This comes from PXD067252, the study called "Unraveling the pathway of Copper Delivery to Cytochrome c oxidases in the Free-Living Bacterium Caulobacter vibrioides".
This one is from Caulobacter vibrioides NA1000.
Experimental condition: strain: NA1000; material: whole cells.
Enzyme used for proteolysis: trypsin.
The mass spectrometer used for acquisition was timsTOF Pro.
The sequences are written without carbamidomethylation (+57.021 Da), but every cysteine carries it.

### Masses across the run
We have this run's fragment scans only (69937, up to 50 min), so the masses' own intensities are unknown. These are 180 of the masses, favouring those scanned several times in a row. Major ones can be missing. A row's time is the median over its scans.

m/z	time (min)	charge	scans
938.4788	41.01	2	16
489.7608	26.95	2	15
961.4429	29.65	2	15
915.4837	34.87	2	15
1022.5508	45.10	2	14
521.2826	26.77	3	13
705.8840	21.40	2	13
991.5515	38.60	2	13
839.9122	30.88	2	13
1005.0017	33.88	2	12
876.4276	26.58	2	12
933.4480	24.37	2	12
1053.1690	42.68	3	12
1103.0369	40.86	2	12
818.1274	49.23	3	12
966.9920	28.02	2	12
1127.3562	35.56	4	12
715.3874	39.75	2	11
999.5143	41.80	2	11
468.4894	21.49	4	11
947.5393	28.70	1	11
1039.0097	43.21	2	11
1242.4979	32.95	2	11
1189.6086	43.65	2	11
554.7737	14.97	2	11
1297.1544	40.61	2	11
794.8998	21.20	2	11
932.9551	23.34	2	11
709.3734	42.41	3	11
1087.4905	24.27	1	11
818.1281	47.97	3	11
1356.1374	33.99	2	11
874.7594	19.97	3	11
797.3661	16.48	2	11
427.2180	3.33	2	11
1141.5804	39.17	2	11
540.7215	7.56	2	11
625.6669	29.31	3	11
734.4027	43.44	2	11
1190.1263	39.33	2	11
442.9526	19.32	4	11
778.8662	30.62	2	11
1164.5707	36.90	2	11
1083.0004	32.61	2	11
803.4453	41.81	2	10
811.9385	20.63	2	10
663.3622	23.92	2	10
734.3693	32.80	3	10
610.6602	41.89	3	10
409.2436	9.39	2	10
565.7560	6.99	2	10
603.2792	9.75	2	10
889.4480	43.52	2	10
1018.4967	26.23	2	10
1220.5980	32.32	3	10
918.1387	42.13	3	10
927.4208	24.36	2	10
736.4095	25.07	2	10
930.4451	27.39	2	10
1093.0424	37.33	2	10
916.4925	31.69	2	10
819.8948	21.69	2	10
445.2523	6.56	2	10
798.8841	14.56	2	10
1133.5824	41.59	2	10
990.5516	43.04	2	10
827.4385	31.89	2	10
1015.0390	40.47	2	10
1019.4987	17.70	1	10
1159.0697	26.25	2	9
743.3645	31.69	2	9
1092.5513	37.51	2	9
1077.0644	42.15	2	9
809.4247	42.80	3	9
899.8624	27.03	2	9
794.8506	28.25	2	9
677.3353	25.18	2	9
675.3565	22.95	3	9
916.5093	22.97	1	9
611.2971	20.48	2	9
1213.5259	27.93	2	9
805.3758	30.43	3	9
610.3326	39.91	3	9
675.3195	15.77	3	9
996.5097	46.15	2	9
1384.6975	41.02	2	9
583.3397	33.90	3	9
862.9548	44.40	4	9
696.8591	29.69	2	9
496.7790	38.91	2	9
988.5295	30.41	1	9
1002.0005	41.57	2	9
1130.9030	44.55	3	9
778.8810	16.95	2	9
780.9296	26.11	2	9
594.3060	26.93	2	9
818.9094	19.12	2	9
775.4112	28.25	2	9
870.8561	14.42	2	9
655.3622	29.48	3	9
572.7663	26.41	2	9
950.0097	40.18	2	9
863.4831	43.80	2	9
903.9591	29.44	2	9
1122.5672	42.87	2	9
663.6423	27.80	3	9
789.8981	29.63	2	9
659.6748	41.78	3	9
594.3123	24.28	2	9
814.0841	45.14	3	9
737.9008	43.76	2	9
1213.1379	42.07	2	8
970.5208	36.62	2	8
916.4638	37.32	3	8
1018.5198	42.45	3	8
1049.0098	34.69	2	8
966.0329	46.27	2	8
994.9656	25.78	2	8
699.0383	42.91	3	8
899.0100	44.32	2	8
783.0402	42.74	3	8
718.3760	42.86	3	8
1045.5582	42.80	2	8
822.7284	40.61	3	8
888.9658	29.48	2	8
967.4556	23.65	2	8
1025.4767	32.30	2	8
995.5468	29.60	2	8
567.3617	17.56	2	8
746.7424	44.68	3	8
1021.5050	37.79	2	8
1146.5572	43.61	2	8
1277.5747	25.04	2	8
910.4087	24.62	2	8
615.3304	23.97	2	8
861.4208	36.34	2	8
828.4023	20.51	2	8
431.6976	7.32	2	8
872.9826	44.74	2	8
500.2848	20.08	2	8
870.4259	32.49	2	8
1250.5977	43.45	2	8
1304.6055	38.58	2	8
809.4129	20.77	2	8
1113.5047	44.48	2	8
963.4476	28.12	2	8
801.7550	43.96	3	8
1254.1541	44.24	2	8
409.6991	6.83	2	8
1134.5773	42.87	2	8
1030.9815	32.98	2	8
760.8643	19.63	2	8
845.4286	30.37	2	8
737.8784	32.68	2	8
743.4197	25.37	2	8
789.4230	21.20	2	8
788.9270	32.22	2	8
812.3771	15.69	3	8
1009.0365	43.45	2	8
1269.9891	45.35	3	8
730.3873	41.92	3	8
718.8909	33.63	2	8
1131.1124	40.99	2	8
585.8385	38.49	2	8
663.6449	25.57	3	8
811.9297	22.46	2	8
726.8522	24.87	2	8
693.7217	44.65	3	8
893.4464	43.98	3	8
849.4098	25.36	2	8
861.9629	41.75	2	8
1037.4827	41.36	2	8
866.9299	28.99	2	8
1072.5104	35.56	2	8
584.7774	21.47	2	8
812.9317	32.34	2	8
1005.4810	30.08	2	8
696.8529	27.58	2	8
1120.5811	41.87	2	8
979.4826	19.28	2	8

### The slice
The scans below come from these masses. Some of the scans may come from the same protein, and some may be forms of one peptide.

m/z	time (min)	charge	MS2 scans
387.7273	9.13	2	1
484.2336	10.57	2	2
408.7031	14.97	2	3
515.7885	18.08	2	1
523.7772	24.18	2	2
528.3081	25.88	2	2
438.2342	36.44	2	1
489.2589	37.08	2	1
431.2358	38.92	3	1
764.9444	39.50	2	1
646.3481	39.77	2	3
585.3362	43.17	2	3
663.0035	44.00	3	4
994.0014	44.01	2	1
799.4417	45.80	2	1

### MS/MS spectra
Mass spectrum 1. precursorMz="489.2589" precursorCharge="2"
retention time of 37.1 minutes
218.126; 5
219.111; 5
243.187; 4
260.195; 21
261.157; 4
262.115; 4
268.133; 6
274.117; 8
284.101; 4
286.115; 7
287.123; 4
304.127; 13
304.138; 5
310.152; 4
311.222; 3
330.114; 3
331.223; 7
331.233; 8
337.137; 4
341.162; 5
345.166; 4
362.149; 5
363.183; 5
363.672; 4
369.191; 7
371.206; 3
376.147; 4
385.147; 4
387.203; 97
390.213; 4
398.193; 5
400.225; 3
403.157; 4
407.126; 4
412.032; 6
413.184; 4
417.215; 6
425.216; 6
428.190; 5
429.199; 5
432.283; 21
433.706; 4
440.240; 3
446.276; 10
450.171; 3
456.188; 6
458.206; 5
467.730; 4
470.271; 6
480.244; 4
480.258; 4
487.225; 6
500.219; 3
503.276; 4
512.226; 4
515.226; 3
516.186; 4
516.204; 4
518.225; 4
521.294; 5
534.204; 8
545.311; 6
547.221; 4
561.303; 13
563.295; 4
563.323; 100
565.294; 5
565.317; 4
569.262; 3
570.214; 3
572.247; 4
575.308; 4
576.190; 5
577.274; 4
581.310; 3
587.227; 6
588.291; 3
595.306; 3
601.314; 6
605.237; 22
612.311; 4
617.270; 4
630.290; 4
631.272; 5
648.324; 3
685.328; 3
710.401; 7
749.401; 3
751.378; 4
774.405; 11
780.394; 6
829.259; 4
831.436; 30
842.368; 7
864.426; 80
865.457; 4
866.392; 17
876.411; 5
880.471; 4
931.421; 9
Ions assigned: 260.195 y2; 331.233 y3; 432.283 y4; 563.323 y5; 710.401 y6; 864.426 y8; 268.133 b3; 545.311 y5-18; 749.401 y7-18; 480.258 prec-18(2+); 417.215 MTAL internal
Call: LD(-h2o)GFMTALK (probable)

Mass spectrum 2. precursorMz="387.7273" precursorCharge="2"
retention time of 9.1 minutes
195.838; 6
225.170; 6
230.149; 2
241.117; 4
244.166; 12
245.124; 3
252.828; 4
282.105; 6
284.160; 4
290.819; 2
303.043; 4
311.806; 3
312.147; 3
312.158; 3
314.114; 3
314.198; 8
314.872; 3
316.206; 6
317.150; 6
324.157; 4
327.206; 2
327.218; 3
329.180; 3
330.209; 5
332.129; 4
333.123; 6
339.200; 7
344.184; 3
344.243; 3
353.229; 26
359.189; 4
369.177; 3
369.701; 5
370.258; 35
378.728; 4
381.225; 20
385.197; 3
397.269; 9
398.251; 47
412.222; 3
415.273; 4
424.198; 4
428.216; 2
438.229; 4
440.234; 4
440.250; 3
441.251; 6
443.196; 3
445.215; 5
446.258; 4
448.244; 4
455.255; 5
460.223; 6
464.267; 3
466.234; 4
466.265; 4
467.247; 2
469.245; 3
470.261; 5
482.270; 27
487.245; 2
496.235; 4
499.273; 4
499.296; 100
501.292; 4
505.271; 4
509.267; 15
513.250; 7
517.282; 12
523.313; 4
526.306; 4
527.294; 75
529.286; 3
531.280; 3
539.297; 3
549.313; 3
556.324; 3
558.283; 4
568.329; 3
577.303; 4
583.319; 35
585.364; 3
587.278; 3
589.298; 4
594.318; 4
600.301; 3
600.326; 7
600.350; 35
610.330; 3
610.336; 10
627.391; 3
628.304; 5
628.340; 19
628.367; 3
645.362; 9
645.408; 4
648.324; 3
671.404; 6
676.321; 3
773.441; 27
Ions assigned: 448.244 y4; 505.271 y5; 327.218 b3; 398.251 b4; 527.294 b5; 628.340 b6; 230.149 y2-18; 359.189 y3-18; 487.245 y5-18; 600.326 y6-18; 381.225 b4-17; 610.330 b6-18; 370.258 a4; 600.350 a6; 378.728 prec-18(2+)
Call: RLGAETK (probable)

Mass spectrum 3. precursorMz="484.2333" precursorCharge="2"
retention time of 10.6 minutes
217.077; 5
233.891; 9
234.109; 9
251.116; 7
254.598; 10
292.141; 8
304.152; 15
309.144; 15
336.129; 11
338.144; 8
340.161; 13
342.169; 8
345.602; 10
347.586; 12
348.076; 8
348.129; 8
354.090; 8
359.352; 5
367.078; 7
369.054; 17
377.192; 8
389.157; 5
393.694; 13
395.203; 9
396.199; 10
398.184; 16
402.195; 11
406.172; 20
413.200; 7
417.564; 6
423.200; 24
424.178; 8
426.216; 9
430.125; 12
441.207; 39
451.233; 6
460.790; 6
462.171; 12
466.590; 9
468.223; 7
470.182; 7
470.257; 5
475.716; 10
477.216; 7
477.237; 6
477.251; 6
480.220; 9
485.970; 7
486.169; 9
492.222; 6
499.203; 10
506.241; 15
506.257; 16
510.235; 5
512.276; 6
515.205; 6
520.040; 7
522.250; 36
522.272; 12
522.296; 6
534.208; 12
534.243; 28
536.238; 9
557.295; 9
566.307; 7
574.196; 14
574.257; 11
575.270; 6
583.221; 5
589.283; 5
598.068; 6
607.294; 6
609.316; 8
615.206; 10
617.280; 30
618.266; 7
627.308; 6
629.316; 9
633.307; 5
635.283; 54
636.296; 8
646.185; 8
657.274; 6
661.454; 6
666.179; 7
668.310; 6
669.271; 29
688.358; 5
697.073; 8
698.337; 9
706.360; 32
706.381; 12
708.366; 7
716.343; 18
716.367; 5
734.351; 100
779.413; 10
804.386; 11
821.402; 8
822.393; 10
Ions assigned: 234.109 y2; 292.141 b3; 534.243 b5; 635.283 b6; 734.351 b7; 821.402 b8; 389.157 b4-17; 617.280 b6-18; 618.266 b6-17; 309.144 b6-18(2+); 716.343 b7-18; 402.195 b8-18(2+); 607.294 a6; 706.360 a7; 475.716 prec-17(2+); 340.161 PNQ internal; 441.207 PNQT internal; 627.308 PNQTVS internal
Call: GHPNQTVSQ (probable)

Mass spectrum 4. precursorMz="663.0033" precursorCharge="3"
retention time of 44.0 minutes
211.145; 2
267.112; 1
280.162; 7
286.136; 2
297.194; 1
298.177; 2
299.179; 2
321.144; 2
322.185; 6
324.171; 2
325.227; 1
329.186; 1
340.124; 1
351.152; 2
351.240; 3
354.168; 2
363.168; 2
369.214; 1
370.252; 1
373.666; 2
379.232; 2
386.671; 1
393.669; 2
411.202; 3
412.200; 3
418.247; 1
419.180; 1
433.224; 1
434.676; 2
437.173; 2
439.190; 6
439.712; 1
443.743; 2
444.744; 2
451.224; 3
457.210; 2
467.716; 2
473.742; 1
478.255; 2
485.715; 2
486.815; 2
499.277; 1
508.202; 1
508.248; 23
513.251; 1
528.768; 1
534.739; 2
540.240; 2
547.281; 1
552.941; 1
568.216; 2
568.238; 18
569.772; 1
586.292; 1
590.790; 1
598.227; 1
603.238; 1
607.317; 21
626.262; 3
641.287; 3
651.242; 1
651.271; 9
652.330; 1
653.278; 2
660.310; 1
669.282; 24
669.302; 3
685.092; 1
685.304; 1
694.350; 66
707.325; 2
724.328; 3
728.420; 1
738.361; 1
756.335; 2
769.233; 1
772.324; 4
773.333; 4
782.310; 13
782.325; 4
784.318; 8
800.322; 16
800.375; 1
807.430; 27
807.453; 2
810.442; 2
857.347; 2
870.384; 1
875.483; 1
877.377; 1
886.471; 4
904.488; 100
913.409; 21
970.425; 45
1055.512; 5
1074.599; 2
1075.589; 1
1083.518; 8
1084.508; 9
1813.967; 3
Ions assigned: 322.185 y2; 451.224 y3; 508.248 y4; 607.317 y5; 694.350 y6; 807.430 y7; 904.488 y8; 1074.599 y10; 439.190 b4; 568.238 b5; 669.282 b6; 800.322 b7; 913.409 b8; 457.210 b8(2+); 970.425 b9; 485.715 b9(2+); 1083.518 b10; 590.790 b11(2+); 433.224 y3-18; 886.471 y8-18; 443.743 y8-18(2+); 651.271 b6-18; 782.310 b7-18; 540.240 a5; 641.287 a6; 772.324 a7; 1055.512 a10; 211.145 LP internal; 280.162 PLS-18 internal; 298.177 PLS internal
Call: DVSHETMIGLPLSVGEFR (secure)

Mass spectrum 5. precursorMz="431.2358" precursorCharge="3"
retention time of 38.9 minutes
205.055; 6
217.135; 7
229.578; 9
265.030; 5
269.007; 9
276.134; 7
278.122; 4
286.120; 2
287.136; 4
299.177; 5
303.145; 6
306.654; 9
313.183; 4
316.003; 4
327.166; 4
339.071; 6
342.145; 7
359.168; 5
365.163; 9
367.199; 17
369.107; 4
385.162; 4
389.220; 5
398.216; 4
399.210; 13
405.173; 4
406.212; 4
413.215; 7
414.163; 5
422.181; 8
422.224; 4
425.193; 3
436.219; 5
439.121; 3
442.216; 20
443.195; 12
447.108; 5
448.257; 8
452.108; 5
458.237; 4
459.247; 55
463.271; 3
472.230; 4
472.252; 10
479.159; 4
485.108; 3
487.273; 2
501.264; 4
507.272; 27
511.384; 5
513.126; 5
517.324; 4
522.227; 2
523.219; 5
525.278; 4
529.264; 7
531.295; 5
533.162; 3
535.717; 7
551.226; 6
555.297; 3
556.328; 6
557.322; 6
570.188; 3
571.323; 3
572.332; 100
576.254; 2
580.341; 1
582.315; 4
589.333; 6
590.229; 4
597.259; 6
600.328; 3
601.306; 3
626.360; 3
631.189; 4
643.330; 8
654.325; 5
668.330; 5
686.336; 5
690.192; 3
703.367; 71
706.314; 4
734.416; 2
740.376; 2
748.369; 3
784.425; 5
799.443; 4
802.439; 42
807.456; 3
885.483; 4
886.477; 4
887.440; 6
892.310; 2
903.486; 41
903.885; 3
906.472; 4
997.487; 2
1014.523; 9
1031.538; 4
Ions assigned: 459.247 y3; 572.332 y4; 703.367 y5; 802.439 y6; 903.486 y7; 1031.538 y8; 389.220 b3; 589.333 b5; 442.216 y3-17; 555.297 y4-17; 686.336 y5-17; 885.483 y7-18; 1014.523 y8-17; 507.272 y8-18(2+); 472.252 b4-18; 571.323 b5-18; 276.134 FQ internal; 398.216 LFH internal
Call: LFQTVMLFHR (secure)

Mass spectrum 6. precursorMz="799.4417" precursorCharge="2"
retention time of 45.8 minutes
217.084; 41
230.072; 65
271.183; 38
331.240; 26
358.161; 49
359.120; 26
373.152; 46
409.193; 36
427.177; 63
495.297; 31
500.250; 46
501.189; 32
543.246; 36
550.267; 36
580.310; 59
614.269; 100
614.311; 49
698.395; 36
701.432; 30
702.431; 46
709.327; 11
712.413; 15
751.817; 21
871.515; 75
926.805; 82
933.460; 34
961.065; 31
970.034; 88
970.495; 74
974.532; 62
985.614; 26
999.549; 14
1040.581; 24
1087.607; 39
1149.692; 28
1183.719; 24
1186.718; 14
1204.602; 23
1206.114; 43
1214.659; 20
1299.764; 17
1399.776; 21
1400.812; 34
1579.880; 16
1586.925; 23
Ions assigned: 701.432 y6; 871.515 y8; 1183.719 y12; 358.161 b3; 543.246 b6; 614.269 b7; 217.084 a2
Call: DELGGAAIAVINDLVK (probable)

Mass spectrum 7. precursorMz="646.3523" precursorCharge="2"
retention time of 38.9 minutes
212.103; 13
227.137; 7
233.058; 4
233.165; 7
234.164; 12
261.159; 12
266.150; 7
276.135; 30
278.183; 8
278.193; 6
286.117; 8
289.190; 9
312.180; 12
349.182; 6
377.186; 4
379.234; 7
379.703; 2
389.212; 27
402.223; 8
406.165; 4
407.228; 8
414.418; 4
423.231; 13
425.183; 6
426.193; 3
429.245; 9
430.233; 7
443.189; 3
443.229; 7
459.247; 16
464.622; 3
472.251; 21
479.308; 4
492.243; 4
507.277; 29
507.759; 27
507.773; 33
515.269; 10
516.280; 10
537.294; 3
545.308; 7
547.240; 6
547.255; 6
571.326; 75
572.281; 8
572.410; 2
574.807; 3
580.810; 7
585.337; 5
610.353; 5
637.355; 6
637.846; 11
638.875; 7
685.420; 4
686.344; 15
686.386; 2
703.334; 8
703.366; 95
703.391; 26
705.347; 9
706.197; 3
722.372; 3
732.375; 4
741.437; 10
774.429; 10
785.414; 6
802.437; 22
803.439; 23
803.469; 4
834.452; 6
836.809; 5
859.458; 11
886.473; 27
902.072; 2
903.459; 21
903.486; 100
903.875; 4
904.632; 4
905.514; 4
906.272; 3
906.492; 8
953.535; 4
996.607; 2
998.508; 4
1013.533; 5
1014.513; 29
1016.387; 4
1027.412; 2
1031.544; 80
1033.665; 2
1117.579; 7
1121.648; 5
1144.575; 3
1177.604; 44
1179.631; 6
The same neutral mass as scan 5, at another charge and at about the same time. The peaks in common include that scan's b3, y3, y5, y6, y7 and y8.
Ions assigned: 312.180 y2; 459.247 y3; 703.366 y5; 802.437 y6; 903.486 y7; 1031.544 y8; 516.280 y8(2+); 261.159 b2; 389.212 b3; 1117.579 b9; 686.344 y5-17; 785.414 y6-17; 886.473 y7-17; 1013.533 y8-18; 1014.513 y8-17; 507.277 y8-18(2+); 507.759 y8-17(2+); 580.810 y9-18(2+); 472.251 b4-18; 571.326 b5-18; 233.165 a2; 637.355 prec-18(2+); 637.846 prec-17(2+); 276.135 FQ internal
Call: LFQTVMLFHR (secure)

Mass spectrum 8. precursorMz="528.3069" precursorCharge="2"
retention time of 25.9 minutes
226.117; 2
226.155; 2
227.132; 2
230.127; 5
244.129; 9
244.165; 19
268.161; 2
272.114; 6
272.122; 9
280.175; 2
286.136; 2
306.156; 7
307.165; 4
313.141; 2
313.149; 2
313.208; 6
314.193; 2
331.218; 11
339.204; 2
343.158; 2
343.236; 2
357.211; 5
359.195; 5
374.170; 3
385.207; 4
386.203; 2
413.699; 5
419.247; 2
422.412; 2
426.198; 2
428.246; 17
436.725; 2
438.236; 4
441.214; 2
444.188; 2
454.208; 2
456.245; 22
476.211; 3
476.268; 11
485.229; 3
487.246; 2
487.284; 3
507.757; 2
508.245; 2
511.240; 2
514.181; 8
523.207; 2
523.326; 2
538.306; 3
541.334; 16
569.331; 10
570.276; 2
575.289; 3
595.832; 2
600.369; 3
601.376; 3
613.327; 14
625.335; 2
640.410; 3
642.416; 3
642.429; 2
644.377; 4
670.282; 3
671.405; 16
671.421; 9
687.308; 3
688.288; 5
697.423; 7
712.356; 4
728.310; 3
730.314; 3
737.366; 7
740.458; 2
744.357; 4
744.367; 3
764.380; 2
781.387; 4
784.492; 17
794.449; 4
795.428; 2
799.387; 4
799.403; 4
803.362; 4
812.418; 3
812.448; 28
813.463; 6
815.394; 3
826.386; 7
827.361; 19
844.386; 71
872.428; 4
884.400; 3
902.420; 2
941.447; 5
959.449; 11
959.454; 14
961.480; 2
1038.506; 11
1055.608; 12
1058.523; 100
Ions assigned: 244.165 y2; 600.369 y5; 671.405 y6; 286.136 b3; 385.207 b4; 456.245 b5; 812.448 b8; 226.155 y2-18; 438.236 b5-18; 795.428 b8-17; 357.211 a4; 428.246 a5; 1055.608 prec
Call: TSPVAKDLPK (favoured); or TSPVAKDPLK (outside chance)

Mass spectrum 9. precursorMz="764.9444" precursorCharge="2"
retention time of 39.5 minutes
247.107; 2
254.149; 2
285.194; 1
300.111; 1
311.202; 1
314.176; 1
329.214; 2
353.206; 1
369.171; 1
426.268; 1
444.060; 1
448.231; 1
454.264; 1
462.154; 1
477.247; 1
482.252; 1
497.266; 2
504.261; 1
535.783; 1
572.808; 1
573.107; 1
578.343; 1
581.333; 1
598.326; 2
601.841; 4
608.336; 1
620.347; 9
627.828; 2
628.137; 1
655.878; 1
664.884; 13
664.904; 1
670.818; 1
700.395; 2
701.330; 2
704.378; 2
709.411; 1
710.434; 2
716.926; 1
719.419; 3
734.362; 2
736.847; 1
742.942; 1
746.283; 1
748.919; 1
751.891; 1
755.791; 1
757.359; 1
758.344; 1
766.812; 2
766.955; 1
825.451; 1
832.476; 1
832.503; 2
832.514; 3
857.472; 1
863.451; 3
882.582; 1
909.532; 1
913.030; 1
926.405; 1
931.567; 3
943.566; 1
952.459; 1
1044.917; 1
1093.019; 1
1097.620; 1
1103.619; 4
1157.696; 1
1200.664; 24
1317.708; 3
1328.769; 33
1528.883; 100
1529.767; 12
Ions assigned: 620.347 y6; 719.419 y7; 832.503 y8; 931.567 y9; 1103.619 y11; 1200.664 y12; 1328.769 y13; 664.884 y13(2+); 329.214 b3; 426.268 b4; 598.326 b6; 909.532 b9; 655.878 y13-18(2+); 311.202 b3-18; 1528.883 prec
Call: TVKPGDVLVFGLAGR (secure)

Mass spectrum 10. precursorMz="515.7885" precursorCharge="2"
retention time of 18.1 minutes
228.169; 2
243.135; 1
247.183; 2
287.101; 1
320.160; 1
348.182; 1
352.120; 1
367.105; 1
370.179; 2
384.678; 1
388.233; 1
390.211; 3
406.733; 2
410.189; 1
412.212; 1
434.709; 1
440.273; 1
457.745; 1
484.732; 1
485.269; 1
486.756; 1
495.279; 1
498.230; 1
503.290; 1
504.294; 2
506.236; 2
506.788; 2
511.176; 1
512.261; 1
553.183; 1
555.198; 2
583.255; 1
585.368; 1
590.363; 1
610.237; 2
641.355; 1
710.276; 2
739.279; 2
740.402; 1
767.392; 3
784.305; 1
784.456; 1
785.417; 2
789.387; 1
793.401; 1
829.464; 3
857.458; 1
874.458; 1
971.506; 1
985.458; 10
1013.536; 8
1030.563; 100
Ions assigned: 390.211 y4; 503.290 y5; 874.458 y8; 641.355 b5; 785.417 b7; 767.392 b7-18; 506.788 prec-18(2+); 1030.563 prec
Call: REEILGSAR (probable)

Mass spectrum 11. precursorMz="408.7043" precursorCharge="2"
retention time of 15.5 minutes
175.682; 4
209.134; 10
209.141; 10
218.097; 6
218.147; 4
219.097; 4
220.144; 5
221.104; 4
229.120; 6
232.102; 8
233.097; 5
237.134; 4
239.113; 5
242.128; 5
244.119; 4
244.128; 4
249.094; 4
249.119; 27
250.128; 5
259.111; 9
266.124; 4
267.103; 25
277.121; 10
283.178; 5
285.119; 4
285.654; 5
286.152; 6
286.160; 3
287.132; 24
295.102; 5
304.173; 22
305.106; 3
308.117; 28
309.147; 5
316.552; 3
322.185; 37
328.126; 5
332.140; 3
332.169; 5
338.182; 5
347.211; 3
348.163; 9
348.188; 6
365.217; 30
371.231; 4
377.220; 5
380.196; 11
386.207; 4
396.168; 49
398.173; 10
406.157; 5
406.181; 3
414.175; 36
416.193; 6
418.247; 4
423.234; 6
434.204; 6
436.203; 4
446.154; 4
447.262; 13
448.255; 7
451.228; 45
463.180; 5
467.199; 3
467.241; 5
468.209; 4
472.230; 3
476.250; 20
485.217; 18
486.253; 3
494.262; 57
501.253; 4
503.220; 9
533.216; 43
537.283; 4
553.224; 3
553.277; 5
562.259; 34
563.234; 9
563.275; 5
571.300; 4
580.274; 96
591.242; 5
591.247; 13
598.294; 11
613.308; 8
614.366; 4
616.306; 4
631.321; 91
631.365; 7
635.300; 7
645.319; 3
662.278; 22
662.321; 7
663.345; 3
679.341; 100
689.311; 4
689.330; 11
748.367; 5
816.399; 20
Ions assigned: nothing assigned
Call: unknown

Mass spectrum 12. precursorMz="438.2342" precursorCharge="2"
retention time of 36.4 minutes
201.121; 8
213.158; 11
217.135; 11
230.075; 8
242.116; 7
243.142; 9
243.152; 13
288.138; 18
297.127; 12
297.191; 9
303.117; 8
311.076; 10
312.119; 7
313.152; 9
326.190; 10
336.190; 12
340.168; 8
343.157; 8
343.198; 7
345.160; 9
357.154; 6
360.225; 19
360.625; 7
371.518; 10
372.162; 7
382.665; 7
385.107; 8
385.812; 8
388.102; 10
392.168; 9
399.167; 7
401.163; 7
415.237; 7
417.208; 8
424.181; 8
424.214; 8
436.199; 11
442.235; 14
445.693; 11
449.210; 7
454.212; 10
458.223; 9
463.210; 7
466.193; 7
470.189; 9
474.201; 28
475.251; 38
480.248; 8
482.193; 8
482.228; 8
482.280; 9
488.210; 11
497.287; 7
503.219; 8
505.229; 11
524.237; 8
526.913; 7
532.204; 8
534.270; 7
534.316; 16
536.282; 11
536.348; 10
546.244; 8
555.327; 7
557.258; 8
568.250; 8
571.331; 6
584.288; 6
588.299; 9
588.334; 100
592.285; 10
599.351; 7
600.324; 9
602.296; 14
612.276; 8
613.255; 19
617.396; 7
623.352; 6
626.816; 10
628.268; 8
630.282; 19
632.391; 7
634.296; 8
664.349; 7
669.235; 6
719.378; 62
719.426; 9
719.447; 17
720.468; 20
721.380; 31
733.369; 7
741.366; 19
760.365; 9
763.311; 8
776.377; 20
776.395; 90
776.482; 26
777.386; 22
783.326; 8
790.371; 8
Ions assigned: 475.251 y5; 588.334 y6; 288.138 b2; 630.282 b6; 343.198 y3-18; 458.223 y5-17; 336.190 y7-18(2+); 612.276 b6-18; 602.296 a6
Call: WTLGGDVK (favoured)

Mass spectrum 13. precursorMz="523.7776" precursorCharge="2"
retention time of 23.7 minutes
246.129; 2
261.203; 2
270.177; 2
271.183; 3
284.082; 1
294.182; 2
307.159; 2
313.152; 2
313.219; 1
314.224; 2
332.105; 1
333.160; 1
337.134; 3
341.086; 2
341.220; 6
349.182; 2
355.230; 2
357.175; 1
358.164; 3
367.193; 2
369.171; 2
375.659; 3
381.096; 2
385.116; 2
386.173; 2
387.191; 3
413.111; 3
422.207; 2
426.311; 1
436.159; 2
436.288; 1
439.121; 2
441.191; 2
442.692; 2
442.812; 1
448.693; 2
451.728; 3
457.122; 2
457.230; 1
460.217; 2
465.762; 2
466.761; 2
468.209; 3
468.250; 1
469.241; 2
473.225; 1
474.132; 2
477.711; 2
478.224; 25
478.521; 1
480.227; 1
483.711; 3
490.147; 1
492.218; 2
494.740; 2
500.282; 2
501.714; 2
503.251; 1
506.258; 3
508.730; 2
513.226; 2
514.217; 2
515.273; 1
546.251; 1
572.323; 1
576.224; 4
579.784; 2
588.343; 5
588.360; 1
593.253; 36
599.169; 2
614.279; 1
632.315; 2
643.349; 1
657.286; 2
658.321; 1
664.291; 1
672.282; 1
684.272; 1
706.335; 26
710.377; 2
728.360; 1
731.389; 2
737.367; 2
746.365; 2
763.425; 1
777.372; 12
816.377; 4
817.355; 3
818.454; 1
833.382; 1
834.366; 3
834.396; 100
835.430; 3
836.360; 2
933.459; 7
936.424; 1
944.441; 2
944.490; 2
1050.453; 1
Ions assigned: 349.182 y3; 478.224 y4; 593.253 y5; 706.335 y6; 777.372 y7; 834.396 y8; 933.459 y9; 270.177 b3; 341.220 b4; 460.217 y4-18; 576.224 y5-17; 816.377 y8-18; 817.355 y8-17; 436.288 b5-18; 332.105 DES internal; 357.175 GALD internal
Call: LVGALDESSR (secure)

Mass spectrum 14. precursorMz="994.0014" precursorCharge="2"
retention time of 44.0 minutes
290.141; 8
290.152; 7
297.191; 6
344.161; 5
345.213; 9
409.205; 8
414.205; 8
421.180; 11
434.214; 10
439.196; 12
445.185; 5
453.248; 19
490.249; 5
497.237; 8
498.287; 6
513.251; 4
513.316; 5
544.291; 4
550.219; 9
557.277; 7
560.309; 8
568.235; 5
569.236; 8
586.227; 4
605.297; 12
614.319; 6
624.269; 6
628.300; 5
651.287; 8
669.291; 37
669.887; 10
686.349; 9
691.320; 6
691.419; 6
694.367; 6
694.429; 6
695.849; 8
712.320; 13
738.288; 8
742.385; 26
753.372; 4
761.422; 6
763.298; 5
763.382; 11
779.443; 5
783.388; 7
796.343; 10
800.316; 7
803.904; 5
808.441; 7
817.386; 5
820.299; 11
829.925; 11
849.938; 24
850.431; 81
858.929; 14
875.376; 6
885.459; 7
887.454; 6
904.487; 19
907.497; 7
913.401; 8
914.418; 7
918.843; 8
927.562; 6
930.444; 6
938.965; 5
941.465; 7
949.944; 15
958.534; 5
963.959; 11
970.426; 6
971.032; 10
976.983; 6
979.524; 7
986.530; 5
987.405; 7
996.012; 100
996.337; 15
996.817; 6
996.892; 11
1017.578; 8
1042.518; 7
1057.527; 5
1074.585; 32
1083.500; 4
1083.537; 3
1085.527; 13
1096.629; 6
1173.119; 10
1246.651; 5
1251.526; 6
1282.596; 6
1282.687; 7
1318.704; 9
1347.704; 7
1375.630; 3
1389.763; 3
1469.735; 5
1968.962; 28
The same neutral mass as scan 4, at another charge and at about the same time. Recurring here: scan 4's b5, b6, b7, b8, b9, b10, y8 and y10.
Ions assigned: 904.487 y8; 1017.578 y9; 1074.585 y10; 1318.704 y12; 439.196 b4; 568.235 b5; 669.291 b6; 800.316 b7; 913.401 b8; 970.426 b9; 1083.500 b10; 490.249 y4-18; 887.454 y8-17; 421.180 b4-18; 550.219 b5-18
Call: DVSHETMIGLPLSVGEFR (probable)

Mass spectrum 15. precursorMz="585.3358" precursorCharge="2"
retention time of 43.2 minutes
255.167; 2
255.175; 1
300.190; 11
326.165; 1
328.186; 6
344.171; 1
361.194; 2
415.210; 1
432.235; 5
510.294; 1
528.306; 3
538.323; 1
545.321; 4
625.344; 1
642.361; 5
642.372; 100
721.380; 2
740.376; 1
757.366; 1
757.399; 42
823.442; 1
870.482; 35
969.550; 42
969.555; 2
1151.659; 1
Ions assigned: 361.194 y2; 432.235 y3; 545.321 y4; 642.372 y5; 757.399 y6; 870.482 y7; 969.550 y8; 300.190 b3; 528.306 b5; 344.171 y2-17; 415.210 y3-17; 740.376 y6-17; 510.294 b5-18; 328.186 VLD internal
Call: TVVLDPLAWR (secure)

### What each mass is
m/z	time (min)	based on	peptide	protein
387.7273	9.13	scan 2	RLGAETK	DUF2491 domain-containing protein (A0A0H3C9T3)
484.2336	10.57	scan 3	GHPNQTVSQ	xylR
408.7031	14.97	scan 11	unlabelled	-
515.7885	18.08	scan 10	REEILGSAR	TetR-family transcriptional regulator (A0A0H3C628)
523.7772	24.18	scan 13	LVGALDESSR	xylR
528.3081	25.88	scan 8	TSPVAKDLPK (uncertain)	-
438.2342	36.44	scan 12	WTLGGDVK (uncertain)	pssZ, if the peptide is right
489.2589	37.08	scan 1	LD(-h2o)GFMTALK	xylR
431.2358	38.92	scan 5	LFQTVMLFHR	DUF2491 domain-containing protein (A0A0H3C9T3)
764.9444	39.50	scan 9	TVKPGDVLVFGLAGR	Heat shock protein 15 (A0A0H3C624)
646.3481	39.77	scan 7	LFQTVMLFHR	DUF2491 domain-containing protein (A0A0H3C9T3)
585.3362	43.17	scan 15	TVVLDPLAWR	DUF2491 domain-containing protein (A0A0H3C9T3)
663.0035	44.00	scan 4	DVSHETMIGLPLSVGEFR	DUF2491 domain-containing protein (A0A0H3C9T3)
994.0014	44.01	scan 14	DVSHETMIGLPLSVGEFR	DUF2491 domain-containing protein (A0A0H3C9T3)
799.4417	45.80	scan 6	DELGGAAIAVINDLVK	TetR-family transcriptional regulator (A0A0H3C628)

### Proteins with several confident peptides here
- Scans 1, 3 and 13: 3 peptides of Transcriptional regulator xylR (xylR, A0A0H3CCI6). These scans cover residues 92-101, 198-206 and 209-217 of its 351 residues.
- Scans 2, 4, 5, 7, 14 and 15: 4 peptides of DUF2491 domain-containing protein (CCNA_02449, A0A0H3C9T3). These scans cover residues 30-46, 167-176 and 199-216 of its 217 residues.
- Scans 6 and 10: 2 peptides of TetR-family transcriptional regulator (CCNA_00967, A0A0H3C628). These scans cover residues 14-22 and 132-147 of its 206 residues.